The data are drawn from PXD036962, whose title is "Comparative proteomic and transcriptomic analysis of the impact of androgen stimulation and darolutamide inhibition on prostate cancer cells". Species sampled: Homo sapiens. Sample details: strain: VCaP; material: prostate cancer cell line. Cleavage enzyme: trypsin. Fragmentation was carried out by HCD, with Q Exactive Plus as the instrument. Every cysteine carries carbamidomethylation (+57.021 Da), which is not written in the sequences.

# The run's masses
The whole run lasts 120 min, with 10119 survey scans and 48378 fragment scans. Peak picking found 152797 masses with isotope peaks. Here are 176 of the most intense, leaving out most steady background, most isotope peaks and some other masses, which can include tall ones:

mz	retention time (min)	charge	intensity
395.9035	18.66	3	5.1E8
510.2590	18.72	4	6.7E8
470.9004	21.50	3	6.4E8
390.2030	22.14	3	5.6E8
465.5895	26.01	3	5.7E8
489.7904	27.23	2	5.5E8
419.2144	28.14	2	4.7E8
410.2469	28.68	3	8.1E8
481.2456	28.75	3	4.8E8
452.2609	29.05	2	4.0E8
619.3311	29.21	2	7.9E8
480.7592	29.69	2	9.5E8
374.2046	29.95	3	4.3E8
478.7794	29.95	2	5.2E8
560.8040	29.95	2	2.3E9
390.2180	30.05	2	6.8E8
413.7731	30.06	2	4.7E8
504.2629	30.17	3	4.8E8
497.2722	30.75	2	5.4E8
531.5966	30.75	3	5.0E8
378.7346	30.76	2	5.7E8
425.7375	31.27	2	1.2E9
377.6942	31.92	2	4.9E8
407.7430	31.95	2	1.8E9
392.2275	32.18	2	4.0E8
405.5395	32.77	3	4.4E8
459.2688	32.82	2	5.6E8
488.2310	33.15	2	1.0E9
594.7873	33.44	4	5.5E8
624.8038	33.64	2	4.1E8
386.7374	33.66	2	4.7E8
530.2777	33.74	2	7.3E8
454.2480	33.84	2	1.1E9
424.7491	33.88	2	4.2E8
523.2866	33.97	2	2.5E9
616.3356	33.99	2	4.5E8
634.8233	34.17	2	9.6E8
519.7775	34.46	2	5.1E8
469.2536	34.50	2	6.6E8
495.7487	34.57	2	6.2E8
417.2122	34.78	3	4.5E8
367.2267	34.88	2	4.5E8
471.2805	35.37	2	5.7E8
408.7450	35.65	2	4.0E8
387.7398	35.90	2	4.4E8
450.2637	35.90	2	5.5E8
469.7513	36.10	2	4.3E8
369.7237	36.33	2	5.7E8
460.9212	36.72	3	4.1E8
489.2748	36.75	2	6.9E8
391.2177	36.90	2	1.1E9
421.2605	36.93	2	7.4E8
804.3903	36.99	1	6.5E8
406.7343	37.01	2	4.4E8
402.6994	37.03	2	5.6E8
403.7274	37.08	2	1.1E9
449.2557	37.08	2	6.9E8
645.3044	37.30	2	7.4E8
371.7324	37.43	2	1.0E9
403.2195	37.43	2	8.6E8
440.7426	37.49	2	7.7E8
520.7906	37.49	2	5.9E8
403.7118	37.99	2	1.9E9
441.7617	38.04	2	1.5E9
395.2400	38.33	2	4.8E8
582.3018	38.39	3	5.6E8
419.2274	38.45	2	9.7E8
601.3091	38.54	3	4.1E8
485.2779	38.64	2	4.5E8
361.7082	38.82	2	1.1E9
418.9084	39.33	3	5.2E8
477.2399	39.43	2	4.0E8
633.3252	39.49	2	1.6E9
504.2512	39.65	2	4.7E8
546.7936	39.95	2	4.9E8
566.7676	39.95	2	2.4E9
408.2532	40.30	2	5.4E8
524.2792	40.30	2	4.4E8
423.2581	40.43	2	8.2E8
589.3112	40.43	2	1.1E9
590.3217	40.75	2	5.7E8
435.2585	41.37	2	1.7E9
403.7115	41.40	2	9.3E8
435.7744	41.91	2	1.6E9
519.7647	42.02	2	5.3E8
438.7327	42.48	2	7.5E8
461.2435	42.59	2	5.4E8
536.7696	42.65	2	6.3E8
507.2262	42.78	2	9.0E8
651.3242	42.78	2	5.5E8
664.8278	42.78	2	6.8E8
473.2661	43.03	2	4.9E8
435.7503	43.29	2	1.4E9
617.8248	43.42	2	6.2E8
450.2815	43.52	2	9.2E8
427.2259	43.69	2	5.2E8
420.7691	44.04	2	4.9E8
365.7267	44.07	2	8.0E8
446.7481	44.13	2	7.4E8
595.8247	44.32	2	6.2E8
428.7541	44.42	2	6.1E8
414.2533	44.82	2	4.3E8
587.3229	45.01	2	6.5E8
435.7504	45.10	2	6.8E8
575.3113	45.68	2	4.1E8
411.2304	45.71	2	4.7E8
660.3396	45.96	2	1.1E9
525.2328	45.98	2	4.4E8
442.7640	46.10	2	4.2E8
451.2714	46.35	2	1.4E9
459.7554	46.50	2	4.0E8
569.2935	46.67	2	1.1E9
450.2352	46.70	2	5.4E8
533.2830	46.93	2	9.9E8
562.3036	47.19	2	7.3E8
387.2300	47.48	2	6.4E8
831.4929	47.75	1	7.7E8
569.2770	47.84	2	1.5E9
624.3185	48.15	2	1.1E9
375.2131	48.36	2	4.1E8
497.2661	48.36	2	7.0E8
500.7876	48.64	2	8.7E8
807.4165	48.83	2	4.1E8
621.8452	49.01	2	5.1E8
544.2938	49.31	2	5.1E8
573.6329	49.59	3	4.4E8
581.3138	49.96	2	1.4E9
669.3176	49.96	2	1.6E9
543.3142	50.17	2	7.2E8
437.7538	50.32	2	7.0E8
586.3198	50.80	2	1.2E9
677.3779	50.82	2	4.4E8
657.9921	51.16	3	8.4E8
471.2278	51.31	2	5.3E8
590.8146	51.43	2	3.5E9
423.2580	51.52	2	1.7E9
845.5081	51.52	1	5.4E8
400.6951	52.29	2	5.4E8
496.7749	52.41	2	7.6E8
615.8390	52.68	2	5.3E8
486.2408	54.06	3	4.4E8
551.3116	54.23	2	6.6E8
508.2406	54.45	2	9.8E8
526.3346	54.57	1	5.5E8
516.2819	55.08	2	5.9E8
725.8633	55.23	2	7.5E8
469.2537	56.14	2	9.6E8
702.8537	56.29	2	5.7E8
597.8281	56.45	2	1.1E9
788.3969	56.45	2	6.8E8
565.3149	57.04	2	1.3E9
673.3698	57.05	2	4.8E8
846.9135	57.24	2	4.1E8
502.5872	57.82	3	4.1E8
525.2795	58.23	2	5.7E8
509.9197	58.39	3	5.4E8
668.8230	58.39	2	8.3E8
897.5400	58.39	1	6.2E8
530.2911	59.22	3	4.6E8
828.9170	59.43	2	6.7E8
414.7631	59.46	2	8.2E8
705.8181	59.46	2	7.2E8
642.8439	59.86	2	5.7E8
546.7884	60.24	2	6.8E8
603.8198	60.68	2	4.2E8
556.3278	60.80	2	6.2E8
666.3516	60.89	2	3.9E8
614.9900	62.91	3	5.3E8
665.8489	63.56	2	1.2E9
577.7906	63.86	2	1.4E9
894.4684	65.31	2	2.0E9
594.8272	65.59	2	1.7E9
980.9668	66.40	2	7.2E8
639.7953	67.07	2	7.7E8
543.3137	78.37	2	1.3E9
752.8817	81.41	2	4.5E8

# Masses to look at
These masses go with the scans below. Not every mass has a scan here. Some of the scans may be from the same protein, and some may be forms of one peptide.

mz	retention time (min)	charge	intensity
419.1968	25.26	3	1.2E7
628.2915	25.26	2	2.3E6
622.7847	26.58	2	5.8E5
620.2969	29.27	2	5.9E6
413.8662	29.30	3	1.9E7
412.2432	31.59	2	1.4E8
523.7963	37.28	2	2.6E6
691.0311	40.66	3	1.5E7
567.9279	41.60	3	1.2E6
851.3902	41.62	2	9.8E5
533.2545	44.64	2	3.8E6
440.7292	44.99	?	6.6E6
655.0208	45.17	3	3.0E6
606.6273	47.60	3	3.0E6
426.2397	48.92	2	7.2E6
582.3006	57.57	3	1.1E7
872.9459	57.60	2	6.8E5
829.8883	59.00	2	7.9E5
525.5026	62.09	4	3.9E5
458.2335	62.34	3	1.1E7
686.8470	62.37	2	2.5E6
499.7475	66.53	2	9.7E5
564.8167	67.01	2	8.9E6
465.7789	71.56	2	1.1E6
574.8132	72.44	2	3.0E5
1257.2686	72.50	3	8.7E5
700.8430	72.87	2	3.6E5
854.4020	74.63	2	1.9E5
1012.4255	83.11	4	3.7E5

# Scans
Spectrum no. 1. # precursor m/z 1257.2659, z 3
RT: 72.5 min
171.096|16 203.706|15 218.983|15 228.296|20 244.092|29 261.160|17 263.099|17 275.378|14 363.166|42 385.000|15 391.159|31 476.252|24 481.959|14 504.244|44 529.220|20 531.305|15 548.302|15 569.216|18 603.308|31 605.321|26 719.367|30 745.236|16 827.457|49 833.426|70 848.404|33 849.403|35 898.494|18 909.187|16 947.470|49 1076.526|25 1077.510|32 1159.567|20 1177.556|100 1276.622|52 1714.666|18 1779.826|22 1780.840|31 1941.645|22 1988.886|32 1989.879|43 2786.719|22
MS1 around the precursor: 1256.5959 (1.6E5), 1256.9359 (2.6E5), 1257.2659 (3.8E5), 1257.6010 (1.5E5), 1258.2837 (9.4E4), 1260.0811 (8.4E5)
Peptide: unassigned

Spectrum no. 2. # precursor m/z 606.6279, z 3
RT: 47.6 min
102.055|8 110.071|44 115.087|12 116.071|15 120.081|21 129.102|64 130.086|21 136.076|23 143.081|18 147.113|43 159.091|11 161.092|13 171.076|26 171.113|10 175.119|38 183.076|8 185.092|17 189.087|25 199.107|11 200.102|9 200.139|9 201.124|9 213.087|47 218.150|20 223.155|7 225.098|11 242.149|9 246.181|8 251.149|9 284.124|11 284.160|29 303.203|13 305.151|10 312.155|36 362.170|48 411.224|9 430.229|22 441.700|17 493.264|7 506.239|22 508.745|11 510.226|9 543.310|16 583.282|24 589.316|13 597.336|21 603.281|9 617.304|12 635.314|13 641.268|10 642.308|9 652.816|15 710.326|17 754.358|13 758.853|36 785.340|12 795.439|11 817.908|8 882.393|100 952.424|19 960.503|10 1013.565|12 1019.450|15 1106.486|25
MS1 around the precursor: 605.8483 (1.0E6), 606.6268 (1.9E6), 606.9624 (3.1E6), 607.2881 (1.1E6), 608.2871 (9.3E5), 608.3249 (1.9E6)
Peptide: STLPDVVSHPSDASSYR
Match probability: 99%
Annotated peaks: 110.071 imm H | 136.076 imm Y | 161.092 a2 | 171.076 b2-H2O | 175.119 y1 | 189.087 b2 | 284.160 b3-H2O | 312.155 internal PDV | 411.224 internal PDVV | 441.700 y8(2+) | 506.239 y14(3+) | 510.226 y9(2+) | 583.282 y5 | 603.281 y11(2+) | 635.314 internal PDVVSH | 652.816 y12(2+) | 710.326 y13(2+) | 758.853 y14(2+) | 785.340 y7 | 882.393 y8 | 1019.450 y9 | 1106.486 y10

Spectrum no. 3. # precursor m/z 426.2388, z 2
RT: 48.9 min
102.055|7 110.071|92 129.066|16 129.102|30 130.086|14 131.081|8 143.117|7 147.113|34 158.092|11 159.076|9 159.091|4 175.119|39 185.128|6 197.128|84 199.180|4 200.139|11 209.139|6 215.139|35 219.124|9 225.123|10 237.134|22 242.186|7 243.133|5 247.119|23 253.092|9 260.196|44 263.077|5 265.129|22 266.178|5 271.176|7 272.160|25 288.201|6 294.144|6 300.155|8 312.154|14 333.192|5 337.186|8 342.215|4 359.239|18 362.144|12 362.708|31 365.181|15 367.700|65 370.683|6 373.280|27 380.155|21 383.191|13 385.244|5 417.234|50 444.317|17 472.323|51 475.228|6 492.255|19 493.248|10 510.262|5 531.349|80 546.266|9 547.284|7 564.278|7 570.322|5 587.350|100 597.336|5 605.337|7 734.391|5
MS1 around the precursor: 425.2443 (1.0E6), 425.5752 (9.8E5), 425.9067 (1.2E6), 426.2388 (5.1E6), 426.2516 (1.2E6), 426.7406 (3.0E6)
Peptide: (fo)-VHDLALR
Match probability: 85%
Alternative assignments: another sequence or form (prob. 15%)
Annotated peaks: 110.071 imm H | 158.092 y1-NH3 | 175.119 y1 | 185.128 internal LA | 237.134 a2 | 253.092 internal HD | 265.129 b2 | 271.176 y2-NH3 | 288.201 y2 | 300.155 internal DLA | 342.215 y3-NH3 | 359.239 y3 | 362.144 b3-H2O | 362.708 y6(2+) | 380.155 b3 | 417.234 p-H2O(2+) | 472.323 y4 | 475.228 b4-H2O | 546.266 b5-H2O | 564.278 b5 | 570.322 y5-NH3 | 587.350 y5

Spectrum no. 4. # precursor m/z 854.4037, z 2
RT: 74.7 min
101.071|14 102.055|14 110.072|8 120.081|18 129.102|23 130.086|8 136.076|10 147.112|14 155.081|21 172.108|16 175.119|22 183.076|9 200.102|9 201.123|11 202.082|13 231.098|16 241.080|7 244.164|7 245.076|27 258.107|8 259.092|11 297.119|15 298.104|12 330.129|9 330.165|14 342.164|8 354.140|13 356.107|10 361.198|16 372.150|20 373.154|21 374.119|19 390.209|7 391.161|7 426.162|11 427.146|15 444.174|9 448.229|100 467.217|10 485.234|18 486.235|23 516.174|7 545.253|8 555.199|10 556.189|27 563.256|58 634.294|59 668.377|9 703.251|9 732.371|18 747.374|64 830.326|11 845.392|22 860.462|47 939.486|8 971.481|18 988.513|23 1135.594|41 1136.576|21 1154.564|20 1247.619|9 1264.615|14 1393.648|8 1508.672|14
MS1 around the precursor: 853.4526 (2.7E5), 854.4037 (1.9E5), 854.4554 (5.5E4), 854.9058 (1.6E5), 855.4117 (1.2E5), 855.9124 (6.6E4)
Peptide: QADEEFQILAN(deam)SWR
Match probability: 99%
Annotated peaks: 101.071 a1 | 102.055 imm E | 120.081 imm F | 172.108 a2 | 175.119 y1 | 183.076 b2-NH3 | 200.102 b2 | 231.098 internal EE-CO | 241.080 internal EE-H2O | 245.076 internal DE | 259.092 internal EE | 297.119 b3-H2O | 298.104 b3-NH3 | 356.107 internal DEE-H2O | 361.198 y2 | 374.119 internal DEE | 426.162 b4-H2O | 427.146 b4-NH3 | 444.174 b4 | 448.229 y3 | 545.253 y4-H2O | 555.199 b5-H2O | 556.189 b5-NH3 | 563.256 y4 | 634.294 y5 | 703.251 b6-NH3 | 747.374 y6 | 830.326 b7-H2O | 845.392 p-H2O(2+) | 860.462 y7 | 971.481 y8-NH3 | 988.513 y8 | 1135.594 y9 | 1247.619 y10-NH3 | 1264.615 y10 | 1393.648 y11 | 1508.672 y12

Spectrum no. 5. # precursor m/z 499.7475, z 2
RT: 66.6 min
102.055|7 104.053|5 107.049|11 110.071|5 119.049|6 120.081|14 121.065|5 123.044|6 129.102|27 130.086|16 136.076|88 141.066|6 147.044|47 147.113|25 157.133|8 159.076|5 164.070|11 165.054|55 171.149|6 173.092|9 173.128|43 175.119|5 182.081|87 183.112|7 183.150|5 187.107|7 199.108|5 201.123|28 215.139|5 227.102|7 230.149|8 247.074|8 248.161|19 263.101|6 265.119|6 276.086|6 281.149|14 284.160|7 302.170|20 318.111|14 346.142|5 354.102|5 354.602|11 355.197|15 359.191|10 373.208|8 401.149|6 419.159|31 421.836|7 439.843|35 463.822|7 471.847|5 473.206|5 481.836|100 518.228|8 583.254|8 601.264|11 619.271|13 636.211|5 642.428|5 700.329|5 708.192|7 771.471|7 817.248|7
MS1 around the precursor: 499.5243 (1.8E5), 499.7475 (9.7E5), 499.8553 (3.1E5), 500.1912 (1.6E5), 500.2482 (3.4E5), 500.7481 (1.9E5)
Peptide: not identified

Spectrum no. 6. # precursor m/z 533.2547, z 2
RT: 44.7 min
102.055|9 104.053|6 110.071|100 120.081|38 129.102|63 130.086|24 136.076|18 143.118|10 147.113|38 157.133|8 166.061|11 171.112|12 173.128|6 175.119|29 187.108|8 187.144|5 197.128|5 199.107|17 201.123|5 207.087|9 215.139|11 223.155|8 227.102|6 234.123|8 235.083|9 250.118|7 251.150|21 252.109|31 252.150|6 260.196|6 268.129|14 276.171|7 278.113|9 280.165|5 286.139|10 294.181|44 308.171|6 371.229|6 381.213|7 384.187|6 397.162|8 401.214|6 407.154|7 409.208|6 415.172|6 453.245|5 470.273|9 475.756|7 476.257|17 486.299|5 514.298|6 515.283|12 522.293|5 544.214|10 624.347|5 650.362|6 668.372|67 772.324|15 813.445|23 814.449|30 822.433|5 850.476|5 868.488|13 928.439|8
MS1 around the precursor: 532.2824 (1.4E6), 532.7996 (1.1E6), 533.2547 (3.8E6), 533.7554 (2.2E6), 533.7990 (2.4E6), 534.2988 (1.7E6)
Peptide: HNYELDFK
Match probability: 99%
Annotated peaks: 102.055 imm E | 110.071 imm H | 120.081 imm F | 129.102 y1-H2O | 130.086 y1-NH3 | 136.076 imm Y | 147.113 y1 | 235.083 b2-NH3 | 252.109 b2 | 276.171 y2-H2O | 294.181 y2 | 397.162 b3-H2O | 407.154 internal NYE | 409.208 y3 | 415.172 b3 | 522.293 y4 | 544.214 b4 | 772.324 b6 | 928.439 y7
Looks chimeric with: TPSLPTPPTR (2+, m/z 533.80): 175.119 y1 | 199.107 b2 | 286.139 b3 | 470.273 y4 | 668.372 y6 | 868.488 y8

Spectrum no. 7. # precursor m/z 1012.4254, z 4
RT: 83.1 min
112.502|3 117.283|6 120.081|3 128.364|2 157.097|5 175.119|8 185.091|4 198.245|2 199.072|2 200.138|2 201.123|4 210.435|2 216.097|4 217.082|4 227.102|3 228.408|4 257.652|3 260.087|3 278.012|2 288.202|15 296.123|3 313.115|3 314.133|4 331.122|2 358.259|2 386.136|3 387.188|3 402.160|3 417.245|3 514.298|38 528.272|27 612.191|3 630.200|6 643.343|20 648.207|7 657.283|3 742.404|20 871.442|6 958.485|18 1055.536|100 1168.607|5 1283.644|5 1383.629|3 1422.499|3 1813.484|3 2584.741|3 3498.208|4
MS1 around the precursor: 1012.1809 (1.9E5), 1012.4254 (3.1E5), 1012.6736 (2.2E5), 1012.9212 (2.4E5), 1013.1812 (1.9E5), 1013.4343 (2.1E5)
Peptide: no confident match

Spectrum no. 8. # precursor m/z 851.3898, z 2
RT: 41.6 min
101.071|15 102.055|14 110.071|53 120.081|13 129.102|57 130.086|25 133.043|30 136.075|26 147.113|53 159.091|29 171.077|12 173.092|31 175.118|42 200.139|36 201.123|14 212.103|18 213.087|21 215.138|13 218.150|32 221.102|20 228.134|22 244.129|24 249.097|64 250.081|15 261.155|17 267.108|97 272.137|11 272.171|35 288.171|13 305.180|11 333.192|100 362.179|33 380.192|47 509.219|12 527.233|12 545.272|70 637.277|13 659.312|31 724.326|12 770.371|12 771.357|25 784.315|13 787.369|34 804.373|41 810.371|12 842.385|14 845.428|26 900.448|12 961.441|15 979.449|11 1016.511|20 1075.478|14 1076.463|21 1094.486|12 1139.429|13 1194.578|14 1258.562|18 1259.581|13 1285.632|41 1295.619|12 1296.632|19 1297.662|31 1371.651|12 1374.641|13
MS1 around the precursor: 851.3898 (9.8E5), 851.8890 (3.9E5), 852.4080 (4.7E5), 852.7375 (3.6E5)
Peptide: EHIM(ox)QM(ox)LQNPDWK
Match probability: 99%
Annotated peaks: 101.071 imm Q | 102.055 a1 | 110.071 imm H | 129.102 y1-H2O | 130.086 y1-NH3 | 147.113 y1 | 159.091 imm W | 212.103 internal NP | 213.087 internal PD | 249.097 b2-H2O | 267.108 b2 | 333.192 y2 | 362.179 b3-H2O | 380.192 b3 | 509.219 b4-H2O | 527.233 b4 | 545.272 y4 | 637.277 b5-H2O | 659.312 y5 | 784.315 b6-H2O | 787.369 y6 | 842.385 p-H2O(2+) | 900.448 y7

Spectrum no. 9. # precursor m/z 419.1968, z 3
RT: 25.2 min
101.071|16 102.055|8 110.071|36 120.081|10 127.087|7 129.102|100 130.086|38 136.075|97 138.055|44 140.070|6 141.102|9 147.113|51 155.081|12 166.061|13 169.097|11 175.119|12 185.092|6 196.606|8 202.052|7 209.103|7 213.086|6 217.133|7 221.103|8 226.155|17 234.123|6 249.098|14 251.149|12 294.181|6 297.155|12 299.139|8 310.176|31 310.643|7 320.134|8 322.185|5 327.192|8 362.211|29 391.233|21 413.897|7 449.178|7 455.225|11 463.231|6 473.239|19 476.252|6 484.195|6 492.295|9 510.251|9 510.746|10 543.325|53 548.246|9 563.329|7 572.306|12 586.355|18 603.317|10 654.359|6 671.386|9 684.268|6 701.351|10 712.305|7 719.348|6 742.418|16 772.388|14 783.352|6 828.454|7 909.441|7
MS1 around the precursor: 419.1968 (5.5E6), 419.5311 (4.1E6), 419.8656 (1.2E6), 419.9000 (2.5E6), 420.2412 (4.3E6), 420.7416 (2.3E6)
Peptide: AM(ox)QHAEVYYK
Match probability: 99%
Annotated peaks: 101.071 imm Q | 102.055 imm E | 110.071 imm H | 129.102 y1-H2O | 130.086 y1-NH3 | 136.075 imm Y | 147.113 y1 | 155.081 b2-CH4SO | 310.176 y2 | 455.225 y7(2+) | 473.239 y3 | 484.195 b4 | 510.251 y8-H2O(2+) | 510.746 y8-NH3(2+) | 572.306 y4 | 684.268 b6 | 701.351 y5 | 719.348 b7-CH4SO | 772.388 y6 | 783.352 b7 | 909.441 y7

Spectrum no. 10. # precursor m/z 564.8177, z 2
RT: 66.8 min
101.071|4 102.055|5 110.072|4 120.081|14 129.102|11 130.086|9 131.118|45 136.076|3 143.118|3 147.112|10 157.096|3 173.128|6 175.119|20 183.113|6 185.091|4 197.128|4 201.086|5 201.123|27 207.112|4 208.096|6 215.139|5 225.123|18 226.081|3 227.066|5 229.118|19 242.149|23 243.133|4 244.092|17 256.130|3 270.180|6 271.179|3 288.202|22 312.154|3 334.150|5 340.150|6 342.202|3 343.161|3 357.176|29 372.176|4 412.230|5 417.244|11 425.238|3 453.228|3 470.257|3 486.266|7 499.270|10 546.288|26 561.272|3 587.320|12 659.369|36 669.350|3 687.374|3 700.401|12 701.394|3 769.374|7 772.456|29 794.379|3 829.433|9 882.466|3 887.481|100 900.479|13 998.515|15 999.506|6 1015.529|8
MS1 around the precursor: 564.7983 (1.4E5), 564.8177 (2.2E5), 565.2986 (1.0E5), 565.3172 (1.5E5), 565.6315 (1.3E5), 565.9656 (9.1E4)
Peptide: LQDLIEEIR
Match probability: 99%
Annotated peaks: 101.071 imm Q | 102.055 imm E | 175.119 y1 | 201.123 internal DL-CO | 215.139 internal IE-CO | 225.123 b2-NH3 | 229.118 internal DL | 242.149 b2 | 243.133 internal IE | 244.092 internal QD | 288.202 y2 | 340.150 b3-NH3 | 342.202 internal DLI | 357.176 b3 | 372.176 internal IEE | 417.244 y3 | 453.228 b4-NH3 | 470.257 b4 | 499.270 y8-H2O(2+) | 546.288 y4 | 659.369 y5 | 772.456 y6 | 887.481 y7 | 998.515 y8-NH3 | 1015.529 y8

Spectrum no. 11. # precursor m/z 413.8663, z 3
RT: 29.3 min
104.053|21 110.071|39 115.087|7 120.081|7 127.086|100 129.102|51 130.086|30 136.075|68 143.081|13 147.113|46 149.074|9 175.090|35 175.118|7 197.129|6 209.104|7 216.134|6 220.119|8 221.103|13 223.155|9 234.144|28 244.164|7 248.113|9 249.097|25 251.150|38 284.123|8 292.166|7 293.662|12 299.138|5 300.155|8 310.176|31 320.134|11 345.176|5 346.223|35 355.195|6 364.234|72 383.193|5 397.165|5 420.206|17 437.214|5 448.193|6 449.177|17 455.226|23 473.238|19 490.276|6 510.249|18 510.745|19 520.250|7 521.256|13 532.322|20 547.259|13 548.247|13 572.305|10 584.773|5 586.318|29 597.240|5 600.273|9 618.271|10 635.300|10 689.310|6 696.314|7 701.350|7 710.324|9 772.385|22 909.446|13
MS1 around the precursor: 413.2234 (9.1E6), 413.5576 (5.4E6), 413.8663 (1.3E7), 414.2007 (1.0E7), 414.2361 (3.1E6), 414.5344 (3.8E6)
Relative to scan 9, this peptide measures about 15.99 Da lighter. Recurring here: that scan's y1, y2, y3, y4, y5, y6, y7 and y7(2+).
Peptide: AMQHAEVYYK
Match probability: 99%
Annotated peaks: 104.053 imm M | 110.071 imm H | 129.102 y1-H2O | 130.086 y1-NH3 | 136.075 imm Y | 147.113 y1 | 175.090 a2 | 292.166 y2-H2O | 300.155 internal AEV | 310.176 y2 | 397.165 internal MQH | 437.214 internal HAEV | 455.226 y7(2+) | 473.238 y3 | 510.249 y8-H2O(2+) | 510.745 y8-NH3(2+) | 572.305 y4 | 584.773 y9(2+) | 701.350 y5 | 772.385 y6 | 909.446 y7
Looks chimeric with: HLIPAANTGESK (3+, m/z 413.22): 234.144 y2 | 251.150 b2 | 364.234 b3 | 420.206 y4 | 521.256 y5 | 532.322 b5 | 635.300 y6

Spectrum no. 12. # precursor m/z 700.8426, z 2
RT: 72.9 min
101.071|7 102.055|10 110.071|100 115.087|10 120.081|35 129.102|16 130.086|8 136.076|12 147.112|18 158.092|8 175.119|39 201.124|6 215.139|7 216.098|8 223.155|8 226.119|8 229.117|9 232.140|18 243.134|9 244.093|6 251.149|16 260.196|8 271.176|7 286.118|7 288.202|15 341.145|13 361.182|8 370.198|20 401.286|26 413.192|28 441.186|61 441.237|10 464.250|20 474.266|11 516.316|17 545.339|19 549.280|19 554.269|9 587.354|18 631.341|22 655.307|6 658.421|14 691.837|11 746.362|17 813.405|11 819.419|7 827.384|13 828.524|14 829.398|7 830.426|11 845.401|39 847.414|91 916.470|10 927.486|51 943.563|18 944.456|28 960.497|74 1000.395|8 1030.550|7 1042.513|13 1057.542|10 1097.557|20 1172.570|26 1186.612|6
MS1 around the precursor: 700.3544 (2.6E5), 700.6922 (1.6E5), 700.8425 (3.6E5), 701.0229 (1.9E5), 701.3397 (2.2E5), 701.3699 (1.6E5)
Peptide: (fo)-QFHLTDDDLLR
Match probability: 85%
Alternative assignments: another sequence or form (prob. 15%)
Annotated peaks: 101.071 imm Q | 110.071 imm H | 120.081 imm F | 158.092 y1-NH3 | 175.119 y1 | 201.124 internal DL-CO | 215.139 internal LT | 223.155 internal HL-CO | 229.117 internal DL | 251.149 internal HL | 271.176 y2-NH3 | 286.118 b2-H2O | 288.202 y2 | 401.286 y3 | 413.192 a3 | 441.186 b3 | 516.316 y4 | 549.280 y9(2+) | 554.269 b4 | 631.341 y5 | 691.837 p-H2O(2+) | 746.362 y6 | 829.398 y7-H2O | 847.414 y7 | 960.497 y8 | 1000.395 b8 | 1097.557 y9

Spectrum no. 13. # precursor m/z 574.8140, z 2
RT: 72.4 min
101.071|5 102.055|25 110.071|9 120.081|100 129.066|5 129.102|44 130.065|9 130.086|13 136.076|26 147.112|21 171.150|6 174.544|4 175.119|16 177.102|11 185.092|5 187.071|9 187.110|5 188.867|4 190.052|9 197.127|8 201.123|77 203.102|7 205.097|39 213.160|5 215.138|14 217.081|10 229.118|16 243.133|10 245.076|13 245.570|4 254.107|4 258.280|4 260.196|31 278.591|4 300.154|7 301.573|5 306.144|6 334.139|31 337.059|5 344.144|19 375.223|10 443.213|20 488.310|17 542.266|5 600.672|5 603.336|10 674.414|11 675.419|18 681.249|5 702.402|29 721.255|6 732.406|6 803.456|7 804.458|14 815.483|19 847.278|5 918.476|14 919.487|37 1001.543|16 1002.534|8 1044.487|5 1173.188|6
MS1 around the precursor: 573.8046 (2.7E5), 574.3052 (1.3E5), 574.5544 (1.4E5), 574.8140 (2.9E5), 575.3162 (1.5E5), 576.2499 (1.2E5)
Peptide: FGEIVDIDIK
Match probability: 99%
Annotated peaks: 102.055 imm E | 120.081 imm F | 129.102 y1-H2O | 130.086 y1-NH3 | 147.112 y1 | 177.102 a2 | 205.097 b2 | 260.196 y2 | 300.154 internal GEI | 306.144 a3 | 334.139 b3 | 344.144 internal DID | 375.223 y3 | 443.213 internal VDID | 488.310 y4 | 603.336 y5 | 702.402 y6 | 815.483 y7 | 1001.543 y9

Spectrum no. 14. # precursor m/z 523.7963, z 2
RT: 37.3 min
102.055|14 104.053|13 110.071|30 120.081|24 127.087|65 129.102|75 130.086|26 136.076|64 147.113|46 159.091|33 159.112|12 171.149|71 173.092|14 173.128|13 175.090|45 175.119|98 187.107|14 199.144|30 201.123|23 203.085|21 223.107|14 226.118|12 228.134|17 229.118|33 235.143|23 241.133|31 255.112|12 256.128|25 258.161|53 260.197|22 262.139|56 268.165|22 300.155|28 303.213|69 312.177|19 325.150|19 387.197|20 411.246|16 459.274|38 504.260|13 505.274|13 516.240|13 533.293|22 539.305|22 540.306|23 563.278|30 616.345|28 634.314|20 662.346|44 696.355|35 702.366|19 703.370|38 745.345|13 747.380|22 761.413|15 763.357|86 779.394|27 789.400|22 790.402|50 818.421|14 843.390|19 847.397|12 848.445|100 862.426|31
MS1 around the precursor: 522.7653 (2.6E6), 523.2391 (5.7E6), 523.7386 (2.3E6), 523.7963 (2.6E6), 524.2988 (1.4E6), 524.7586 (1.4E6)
Peptide: VVSVVSATER
Match probability: 99%
Annotated peaks: 102.055 imm E | 171.149 a2 | 175.119 y1 | 199.144 b2 | 268.165 b3-H2O | 387.197 y3-H2O | 563.278 y5 | 662.346 y6 | 761.413 y7 | 848.445 y8

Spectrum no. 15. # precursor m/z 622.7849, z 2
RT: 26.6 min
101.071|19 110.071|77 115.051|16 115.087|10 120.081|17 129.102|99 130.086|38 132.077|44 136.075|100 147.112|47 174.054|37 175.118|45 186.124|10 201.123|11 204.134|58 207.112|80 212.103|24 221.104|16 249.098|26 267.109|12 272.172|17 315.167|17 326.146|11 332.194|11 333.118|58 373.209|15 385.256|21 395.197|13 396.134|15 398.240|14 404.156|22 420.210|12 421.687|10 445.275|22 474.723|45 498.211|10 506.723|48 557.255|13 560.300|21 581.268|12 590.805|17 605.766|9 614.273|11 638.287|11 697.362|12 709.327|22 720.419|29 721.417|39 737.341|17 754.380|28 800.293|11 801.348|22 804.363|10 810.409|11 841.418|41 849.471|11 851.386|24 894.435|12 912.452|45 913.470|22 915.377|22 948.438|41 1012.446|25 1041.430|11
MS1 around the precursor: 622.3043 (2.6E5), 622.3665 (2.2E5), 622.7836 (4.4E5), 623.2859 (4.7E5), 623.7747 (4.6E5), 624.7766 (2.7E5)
Peptide: NW(diox)ASGHDLQGK
Match probability: 90%
Annotated peaks: 101.071 imm Q | 110.071 imm H | 129.102 y1-H2O | 130.086 y1-NH3 | 147.112 y1 | 186.124 y2-H2O | 204.134 y2 | 315.167 y3-NH3 | 332.194 y3 | 333.118 b2 | 404.156 b3 | 445.275 y4 | 557.255 y10-NH3(2+) | 560.300 y5 | 614.273 p-NH3(2+) | 697.362 y6 | 754.380 y7 | 800.293 b7 | 841.418 y8 | 894.435 y9-H2O | 912.452 y9 | 1041.430 b9

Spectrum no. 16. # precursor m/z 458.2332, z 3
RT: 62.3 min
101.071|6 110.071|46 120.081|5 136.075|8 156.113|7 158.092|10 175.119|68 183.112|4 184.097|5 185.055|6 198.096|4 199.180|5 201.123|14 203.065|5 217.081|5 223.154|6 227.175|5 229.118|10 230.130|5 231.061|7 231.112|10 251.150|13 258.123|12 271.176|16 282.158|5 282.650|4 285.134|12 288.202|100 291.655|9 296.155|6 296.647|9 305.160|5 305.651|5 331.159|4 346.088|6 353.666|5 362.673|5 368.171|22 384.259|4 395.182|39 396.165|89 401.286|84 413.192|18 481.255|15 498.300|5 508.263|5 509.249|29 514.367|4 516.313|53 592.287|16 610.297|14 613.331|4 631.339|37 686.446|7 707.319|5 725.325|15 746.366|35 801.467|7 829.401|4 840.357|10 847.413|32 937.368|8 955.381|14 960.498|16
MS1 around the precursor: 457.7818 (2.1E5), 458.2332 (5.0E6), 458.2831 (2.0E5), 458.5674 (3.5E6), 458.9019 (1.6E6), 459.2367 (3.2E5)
Compared with scan 12, the neutral mass is about 27.99 Da lighter. Recurring here: that scan's y1, y2, y3, y4, y5, y6, y7 and y8. Moved by the same mass: that scan's b3 to 413.192.
Peptide: QFHLTDDDLLR
Match probability: 99%
Annotated peaks: 101.071 a1 | 110.071 imm H | 120.081 imm F | 158.092 y1-NH3 | 175.119 y1 | 198.096 b3-H2O(2+) | 199.180 internal LL-CO | 201.123 internal DL-CO | 203.065 internal DD-CO | 217.081 internal TD | 223.154 internal HL-CO | 227.175 internal LL | 229.118 internal DL | 231.061 internal DD | 251.150 internal HL | 258.123 b2-H2O | 271.176 y2-NH3 | 285.134 internal FH | 288.202 y2 | 305.160 b5-H2O(2+) | 305.651 b5-NH3(2+) | 346.088 internal DDD | 362.673 b6-H2O(2+) | 384.259 y3-NH3 | 395.182 b3-H2O | 396.165 b3-NH3 | 401.286 y3 | 413.192 b3 | 498.300 y4-H2O | 508.263 b4-H2O | 509.249 b4-NH3 | 516.313 y4 | 610.297 b5-NH3 | 613.331 y5-H2O | 631.339 y5 | 725.325 b6-NH3 | 746.366 y6 | 829.401 y7-H2O | 840.357 b7-NH3 | 847.413 y7 | 955.381 b8-NH3 | 960.498 y8

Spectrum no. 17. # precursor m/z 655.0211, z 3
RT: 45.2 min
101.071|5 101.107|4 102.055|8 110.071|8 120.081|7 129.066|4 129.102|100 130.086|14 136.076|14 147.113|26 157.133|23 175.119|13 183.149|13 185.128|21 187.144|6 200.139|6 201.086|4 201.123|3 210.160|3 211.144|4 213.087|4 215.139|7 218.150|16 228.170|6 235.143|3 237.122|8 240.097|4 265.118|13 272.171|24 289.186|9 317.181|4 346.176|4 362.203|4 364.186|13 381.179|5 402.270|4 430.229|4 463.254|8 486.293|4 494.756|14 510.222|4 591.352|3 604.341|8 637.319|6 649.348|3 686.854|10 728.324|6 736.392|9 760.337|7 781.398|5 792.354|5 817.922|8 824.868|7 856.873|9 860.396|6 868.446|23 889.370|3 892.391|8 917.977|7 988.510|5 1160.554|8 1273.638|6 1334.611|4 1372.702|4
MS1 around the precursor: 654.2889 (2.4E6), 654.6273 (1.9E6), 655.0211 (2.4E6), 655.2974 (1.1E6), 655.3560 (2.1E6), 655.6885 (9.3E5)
Peptide: KVTYVVIGDGRDEEIAAK
Match probability: 99%
Annotated peaks: 101.107 a1 | 102.055 imm E | 129.102 y1-H2O | 130.086 y1-NH3 | 136.076 imm Y | 147.113 y1 | 200.139 y2-H2O | 201.123 y2-NH3 | 210.160 b2-H2O | 211.144 b2-NH3 | 218.150 y2 | 228.170 b2 | 289.186 y3 | 346.176 internal VTY-H2O | 364.186 internal VTY | 402.270 y4 | 463.254 internal VTYV | 494.756 y9(2+) | 591.352 b5 | 637.319 y12(2+) | 649.348 p-NH3(3+) | 686.854 y13(2+) | 736.392 y14(2+) | 781.398 b14(2+) | 817.922 y15(2+) | 868.446 y16(2+) | 917.977 y17(2+) | 988.510 y9 | 1160.554 y11 | 1273.638 y12 | 1372.702 y13

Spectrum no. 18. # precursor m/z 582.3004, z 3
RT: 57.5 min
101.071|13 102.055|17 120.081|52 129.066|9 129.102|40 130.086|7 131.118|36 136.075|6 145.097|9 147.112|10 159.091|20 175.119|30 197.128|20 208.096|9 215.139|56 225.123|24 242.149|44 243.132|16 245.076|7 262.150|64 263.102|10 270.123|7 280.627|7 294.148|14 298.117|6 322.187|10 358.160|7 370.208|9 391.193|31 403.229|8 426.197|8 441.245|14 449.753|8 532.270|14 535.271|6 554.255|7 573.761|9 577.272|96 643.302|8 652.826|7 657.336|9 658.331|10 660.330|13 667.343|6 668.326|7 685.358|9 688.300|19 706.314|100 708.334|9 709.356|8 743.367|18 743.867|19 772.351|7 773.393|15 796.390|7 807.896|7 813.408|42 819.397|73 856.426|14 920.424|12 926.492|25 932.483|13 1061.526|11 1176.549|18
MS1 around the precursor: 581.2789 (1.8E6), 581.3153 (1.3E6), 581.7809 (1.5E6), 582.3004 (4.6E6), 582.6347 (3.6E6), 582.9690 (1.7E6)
Peptide: LQQAKDEILEWESR
Match probability: 99%
Annotated peaks: 101.071 imm Q | 102.055 imm E | 159.091 imm W | 175.119 y1 | 215.139 internal EI-CO | 225.123 b2-NH3 | 242.149 b2 | 243.132 internal EI | 245.076 internal DE | 262.150 y2 | 280.627 y4-NH3(2+) | 358.160 internal DEI | 370.208 b3 | 391.193 y3 | 441.245 b4 | 577.272 y4 | 652.826 y10(2+) | 667.343 b6-NH3 | 688.300 y5-H2O | 706.314 y5 | 743.367 y12-H2O(2+) | 743.867 y12-NH3(2+) | 796.390 b7-NH3 | 807.896 y13-NH3(2+) | 813.408 b7 | 819.397 y6 | 926.492 b8 | 932.483 y7 | 1061.526 y8 | 1176.549 y9

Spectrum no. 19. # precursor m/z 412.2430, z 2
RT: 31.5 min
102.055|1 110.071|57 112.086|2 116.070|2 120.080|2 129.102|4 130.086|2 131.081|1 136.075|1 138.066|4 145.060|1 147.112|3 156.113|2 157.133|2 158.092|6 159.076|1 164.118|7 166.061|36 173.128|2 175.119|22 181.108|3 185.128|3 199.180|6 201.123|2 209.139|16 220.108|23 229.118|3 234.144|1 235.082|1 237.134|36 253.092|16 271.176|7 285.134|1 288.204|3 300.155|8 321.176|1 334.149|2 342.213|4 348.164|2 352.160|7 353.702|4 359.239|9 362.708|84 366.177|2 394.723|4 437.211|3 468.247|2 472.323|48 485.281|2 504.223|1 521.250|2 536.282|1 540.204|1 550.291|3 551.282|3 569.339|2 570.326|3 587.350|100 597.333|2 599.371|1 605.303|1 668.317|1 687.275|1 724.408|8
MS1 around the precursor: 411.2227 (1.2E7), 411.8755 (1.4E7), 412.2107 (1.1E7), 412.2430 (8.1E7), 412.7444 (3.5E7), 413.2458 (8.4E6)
Compared with scan 3, the neutral mass is about 27.99 Da lighter. Recurring here: scan 3's y1, y2, y3, y4, y5 and y6(2+). Moved by the same mass: scan 3's b2 to 237.134, b3 to 352.160, b5 to 536.282.
Peptide: VHDLALR
Match probability: 99%
Annotated peaks: 110.071 imm H | 112.086 imm R-NH3 | 157.133 internal LA-CO | 158.092 y1-NH3 | 175.119 y1 | 185.128 internal LA | 201.123 internal DL-CO | 209.139 a2 | 229.118 internal DL | 237.134 b2 | 253.092 internal HD | 271.176 y2-NH3 | 288.204 y2 | 300.155 internal DLA | 334.149 b3-H2O | 342.213 y3-NH3 | 352.160 b3 | 353.702 y6-H2O(2+) | 359.239 y3 | 362.708 y6(2+) | 366.177 internal HDL | 437.211 internal HDLA | 472.323 y4 | 536.282 b5 | 569.339 y5-H2O | 570.326 y5-NH3 | 587.350 y5 | 724.408 y6

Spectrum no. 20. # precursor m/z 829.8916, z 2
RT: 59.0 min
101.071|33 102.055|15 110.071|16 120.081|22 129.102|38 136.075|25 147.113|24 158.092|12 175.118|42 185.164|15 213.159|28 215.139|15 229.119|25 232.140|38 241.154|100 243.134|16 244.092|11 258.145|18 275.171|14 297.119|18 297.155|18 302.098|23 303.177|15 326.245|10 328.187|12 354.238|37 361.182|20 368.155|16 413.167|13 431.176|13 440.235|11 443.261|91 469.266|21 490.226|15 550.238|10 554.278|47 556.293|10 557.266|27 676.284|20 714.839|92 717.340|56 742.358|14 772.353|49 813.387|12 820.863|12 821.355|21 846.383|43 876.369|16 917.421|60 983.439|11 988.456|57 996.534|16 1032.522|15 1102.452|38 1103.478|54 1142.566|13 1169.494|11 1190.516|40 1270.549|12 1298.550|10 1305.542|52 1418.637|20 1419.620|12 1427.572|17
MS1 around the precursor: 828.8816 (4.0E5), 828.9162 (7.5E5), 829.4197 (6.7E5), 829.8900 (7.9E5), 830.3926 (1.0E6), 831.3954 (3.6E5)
Peptide: (fo)-IVLDSDAAEYGGHQR
Match probability: 90%
Annotated peaks: 101.071 imm Q | 102.055 imm E | 110.071 imm H | 136.075 imm Y | 158.092 y1-NH3 | 175.118 y1 | 213.159 a2 | 229.119 internal LD | 241.154 b2 | 303.177 y2 | 326.245 a3 | 328.187 internal VLD | 354.238 b3 | 431.176 internal LDSD | 440.235 y3 | 469.266 b4 | 554.278 y5 | 556.293 b5 | 717.340 y6 | 742.358 b7 | 846.383 y7 | 917.421 y8 | 988.456 y9 | 1103.478 y10 | 1190.516 y11 | 1305.542 y12 | 1418.637 y13

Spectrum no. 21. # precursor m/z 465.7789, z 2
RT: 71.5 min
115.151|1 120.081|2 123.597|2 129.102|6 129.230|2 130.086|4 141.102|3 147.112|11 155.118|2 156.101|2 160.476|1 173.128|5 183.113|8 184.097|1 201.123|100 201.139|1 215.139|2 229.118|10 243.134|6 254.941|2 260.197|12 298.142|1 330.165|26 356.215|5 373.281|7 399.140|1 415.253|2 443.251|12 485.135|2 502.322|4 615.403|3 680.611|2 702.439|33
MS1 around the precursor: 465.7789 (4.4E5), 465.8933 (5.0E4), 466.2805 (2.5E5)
Peptide: DLSLEIIK
Match probability: 99%
Annotated peaks: 129.102 y1-H2O | 130.086 y1-NH3 | 147.112 y1 | 201.123 a2 | 215.139 internal LE-CO | 229.118 b2 | 243.134 internal LE | 260.197 y2 | 298.142 b3-H2O | 330.165 internal SLE | 356.215 internal LEI | 373.281 y3 | 443.251 internal LSLE | 502.322 y4 | 615.403 y5 | 702.439 y6

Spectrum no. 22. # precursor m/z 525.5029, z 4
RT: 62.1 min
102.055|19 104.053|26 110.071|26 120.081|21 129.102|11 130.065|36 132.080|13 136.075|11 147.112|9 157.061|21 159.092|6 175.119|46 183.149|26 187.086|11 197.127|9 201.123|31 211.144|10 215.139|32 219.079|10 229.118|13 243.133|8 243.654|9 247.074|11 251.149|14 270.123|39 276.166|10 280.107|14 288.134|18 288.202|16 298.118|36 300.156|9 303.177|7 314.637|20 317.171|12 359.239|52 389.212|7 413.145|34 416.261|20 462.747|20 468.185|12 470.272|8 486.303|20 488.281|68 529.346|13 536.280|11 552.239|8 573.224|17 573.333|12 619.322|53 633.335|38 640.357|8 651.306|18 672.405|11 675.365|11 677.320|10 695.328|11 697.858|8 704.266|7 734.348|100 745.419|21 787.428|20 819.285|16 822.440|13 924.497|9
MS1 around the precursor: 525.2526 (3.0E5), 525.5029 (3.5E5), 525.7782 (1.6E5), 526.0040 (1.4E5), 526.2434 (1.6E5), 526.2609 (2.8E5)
Peptide: N(deam)GRDEMDIELHDVSPITR as its M+1 isotope
Match probability: 90%
Annotated peaks: 102.055 imm E | 104.053 imm M | 110.071 imm H | 175.119 y1 | 243.654 y4(2+) | 276.166 y2 | 462.747 y8(2+) | 486.303 y4 | 573.224 b5 | 573.333 y5 | 640.357 y11(2+) | 672.405 y6 | 704.266 b6 | 787.428 y7 | 819.285 b7

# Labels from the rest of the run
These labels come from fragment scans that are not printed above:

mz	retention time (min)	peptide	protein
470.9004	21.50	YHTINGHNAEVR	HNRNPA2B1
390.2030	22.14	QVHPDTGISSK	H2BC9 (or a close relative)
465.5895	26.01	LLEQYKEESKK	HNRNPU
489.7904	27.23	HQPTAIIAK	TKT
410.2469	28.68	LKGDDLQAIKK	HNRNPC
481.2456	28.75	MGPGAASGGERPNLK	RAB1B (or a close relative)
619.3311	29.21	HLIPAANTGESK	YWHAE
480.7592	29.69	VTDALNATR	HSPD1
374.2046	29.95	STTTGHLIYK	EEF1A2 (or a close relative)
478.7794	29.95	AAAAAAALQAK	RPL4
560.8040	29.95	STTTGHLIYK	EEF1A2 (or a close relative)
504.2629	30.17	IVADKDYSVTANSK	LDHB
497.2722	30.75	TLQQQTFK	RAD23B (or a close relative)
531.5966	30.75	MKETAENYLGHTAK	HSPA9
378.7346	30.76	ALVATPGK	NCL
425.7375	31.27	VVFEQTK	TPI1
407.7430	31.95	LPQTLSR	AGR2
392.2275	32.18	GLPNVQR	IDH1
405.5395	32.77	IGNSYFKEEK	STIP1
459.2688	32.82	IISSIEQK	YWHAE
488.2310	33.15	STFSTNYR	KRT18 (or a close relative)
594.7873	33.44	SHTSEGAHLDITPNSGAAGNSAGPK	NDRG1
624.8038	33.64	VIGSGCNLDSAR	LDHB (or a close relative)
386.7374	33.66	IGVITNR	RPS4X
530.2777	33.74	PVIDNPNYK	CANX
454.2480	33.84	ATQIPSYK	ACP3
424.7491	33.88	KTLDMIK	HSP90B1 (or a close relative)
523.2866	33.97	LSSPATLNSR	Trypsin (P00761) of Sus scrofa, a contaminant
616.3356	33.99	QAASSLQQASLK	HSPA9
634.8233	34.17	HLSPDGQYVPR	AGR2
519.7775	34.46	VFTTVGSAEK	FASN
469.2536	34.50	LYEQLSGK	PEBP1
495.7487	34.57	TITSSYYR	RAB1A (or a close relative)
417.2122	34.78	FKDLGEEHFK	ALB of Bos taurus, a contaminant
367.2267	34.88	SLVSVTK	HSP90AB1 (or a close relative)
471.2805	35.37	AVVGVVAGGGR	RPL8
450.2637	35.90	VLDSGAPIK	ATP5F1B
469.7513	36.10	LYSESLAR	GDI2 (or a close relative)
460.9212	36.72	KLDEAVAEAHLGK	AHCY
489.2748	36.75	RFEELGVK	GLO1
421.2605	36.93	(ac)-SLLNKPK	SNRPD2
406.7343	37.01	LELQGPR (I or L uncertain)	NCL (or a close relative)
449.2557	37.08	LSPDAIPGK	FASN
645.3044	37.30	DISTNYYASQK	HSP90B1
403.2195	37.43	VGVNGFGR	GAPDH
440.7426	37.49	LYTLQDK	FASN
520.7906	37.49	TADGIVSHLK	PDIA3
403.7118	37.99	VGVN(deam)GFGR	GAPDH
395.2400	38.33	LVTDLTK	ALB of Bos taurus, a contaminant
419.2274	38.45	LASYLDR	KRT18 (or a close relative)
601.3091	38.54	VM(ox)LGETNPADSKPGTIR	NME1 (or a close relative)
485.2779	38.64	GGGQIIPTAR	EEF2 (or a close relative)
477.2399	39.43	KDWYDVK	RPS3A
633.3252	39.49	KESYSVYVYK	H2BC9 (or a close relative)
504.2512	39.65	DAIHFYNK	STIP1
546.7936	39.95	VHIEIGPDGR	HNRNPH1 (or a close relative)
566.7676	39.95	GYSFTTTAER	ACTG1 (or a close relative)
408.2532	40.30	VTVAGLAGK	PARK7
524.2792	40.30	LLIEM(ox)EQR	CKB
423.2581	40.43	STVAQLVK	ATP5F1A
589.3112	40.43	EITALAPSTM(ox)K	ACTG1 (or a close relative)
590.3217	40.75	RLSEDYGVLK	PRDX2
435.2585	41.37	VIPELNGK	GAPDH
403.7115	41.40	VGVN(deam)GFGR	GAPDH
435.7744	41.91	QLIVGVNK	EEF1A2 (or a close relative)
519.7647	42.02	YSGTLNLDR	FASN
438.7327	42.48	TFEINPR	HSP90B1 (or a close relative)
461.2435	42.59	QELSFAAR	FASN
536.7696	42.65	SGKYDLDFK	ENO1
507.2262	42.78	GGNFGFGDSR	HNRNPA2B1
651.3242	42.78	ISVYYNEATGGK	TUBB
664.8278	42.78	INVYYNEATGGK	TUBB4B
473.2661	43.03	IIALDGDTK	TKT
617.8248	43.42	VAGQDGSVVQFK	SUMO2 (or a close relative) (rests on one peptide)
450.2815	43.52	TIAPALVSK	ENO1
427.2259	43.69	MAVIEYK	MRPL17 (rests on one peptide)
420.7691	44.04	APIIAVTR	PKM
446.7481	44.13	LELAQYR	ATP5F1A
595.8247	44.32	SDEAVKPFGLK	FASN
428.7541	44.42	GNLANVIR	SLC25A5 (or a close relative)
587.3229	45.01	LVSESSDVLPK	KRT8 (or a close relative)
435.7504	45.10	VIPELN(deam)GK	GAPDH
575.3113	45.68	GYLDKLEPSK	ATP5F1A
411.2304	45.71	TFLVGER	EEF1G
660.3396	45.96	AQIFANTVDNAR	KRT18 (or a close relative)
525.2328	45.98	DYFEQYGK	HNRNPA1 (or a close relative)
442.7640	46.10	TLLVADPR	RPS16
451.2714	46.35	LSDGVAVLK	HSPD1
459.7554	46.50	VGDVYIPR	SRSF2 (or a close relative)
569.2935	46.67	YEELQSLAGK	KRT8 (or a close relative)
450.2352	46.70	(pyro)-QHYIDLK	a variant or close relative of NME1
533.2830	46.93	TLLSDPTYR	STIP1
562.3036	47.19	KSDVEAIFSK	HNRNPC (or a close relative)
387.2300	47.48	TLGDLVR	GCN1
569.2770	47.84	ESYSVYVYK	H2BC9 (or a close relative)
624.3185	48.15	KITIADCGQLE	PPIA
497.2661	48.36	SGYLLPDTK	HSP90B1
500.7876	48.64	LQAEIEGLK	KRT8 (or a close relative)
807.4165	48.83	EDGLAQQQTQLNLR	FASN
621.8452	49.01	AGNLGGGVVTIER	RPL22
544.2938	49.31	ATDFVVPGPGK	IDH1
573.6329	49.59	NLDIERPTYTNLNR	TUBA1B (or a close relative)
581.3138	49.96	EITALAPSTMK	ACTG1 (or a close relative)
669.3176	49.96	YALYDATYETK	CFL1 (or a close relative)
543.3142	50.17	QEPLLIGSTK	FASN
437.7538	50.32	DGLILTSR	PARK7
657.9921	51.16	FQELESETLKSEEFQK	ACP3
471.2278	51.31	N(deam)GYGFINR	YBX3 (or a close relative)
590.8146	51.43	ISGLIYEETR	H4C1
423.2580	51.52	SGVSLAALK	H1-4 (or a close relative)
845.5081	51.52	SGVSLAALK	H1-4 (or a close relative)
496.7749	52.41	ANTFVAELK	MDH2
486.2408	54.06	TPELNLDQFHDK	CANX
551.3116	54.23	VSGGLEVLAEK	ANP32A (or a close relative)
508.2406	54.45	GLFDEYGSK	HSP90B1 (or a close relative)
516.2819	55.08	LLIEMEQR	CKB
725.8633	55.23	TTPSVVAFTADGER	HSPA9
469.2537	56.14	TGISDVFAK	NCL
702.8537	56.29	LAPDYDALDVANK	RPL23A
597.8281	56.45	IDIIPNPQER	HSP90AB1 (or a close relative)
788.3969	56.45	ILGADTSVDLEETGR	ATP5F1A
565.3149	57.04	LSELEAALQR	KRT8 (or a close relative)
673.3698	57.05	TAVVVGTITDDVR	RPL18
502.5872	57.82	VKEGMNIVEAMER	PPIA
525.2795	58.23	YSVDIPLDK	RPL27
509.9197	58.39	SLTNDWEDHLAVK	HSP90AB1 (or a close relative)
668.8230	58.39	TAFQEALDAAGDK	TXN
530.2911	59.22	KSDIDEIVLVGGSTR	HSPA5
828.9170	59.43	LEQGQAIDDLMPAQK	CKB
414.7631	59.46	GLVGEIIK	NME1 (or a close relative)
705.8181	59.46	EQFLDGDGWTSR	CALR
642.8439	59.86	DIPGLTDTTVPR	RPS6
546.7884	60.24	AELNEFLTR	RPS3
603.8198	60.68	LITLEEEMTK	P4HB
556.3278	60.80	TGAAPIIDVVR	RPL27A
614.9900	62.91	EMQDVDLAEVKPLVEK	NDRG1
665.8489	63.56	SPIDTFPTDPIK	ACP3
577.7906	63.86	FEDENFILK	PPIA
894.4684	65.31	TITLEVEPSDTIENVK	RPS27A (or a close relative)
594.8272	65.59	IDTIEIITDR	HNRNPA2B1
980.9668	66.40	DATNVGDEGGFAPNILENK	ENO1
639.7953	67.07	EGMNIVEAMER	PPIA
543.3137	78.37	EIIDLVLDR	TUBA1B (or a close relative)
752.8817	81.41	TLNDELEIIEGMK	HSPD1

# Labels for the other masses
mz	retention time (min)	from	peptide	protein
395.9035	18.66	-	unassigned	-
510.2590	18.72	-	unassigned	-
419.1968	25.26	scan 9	AM(ox)QHAEVYYK	PBDC1
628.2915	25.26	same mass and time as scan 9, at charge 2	AM(ox)QHAEVYYK	PBDC1
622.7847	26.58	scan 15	NW(diox)ASGHDLQGK	NDUFA7
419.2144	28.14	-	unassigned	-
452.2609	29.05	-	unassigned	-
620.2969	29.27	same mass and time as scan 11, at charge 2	AMQHAEVYYK	PBDC1
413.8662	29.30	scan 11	AMQHAEVYYK	PBDC1
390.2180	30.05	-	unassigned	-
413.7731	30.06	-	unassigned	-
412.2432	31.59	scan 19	VHDLALR	LUC7L2
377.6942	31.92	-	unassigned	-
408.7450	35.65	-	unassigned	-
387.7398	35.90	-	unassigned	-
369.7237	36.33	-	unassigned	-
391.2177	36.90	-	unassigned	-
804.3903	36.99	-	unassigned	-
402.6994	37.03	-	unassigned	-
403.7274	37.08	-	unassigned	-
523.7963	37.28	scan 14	VVSVVSATER	ARID4A
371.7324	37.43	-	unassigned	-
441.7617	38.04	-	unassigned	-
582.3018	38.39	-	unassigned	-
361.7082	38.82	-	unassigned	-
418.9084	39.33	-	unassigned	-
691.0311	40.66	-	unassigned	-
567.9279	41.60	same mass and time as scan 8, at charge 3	EHIM(ox)QM(ox)LQNPDWK	IPO5
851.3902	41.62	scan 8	EHIM(ox)QM(ox)LQNPDWK	IPO5
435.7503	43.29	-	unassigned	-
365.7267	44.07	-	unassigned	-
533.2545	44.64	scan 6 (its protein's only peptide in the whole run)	HNYELDFK	PARP12 (rests on one peptide)
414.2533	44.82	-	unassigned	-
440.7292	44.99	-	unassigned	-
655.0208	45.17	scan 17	KVTYVVIGDGRDEEIAAK	EYA3
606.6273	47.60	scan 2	STLPDVVSHPSDASSYR	HOXA13
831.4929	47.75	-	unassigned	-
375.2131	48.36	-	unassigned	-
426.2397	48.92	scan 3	(fo)-VHDLALR	LUC7L2
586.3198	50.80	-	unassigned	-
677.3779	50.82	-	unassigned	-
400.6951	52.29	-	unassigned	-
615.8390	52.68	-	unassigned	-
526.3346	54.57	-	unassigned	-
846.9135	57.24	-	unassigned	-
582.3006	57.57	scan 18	LQQAKDEILEWESR	SNX1
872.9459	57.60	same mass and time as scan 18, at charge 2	LQQAKDEILEWESR	SNX1
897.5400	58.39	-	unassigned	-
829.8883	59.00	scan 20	(fo)-IVLDSDAAEYGGHQR	GBE1
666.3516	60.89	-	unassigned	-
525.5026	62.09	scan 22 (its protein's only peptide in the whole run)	N(deam)GRDEMDIELHDVSPITR as its M+1 isotope	TRPM8 (rests on one peptide)
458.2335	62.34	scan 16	QFHLTDDDLLR	GBE1
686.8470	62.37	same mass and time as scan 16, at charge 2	QFHLTDDDLLR	GBE1
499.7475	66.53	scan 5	unassigned	-
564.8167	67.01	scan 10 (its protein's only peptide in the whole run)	LQDLIEEIR	AP1G2 (rests on one peptide)
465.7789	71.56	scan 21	DLSLEIIK	ARID4A
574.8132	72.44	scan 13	FGEIVDIDIK	SPEN
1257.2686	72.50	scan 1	unassigned	-
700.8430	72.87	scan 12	(fo)-QFHLTDDDLLR	GBE1
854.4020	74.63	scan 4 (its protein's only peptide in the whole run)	QADEEFQILAN(deam)SWR	MAGT1 (rests on one peptide)
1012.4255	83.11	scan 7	unassigned	-

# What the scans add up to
- Scans 12, 16 and 20: 2 peptides of 1,4-alpha-glucan-branching enzyme (GBE1, Q04446). These scans cover residues 566-576 and 648-662 of its 702 residues.
- Scans 14 and 21: 2 peptides of AT-rich interactive domain-containing protein 4A (ARID4A, P29374). These scans cover residues 178-187 and 801-808 of its 1257 residues.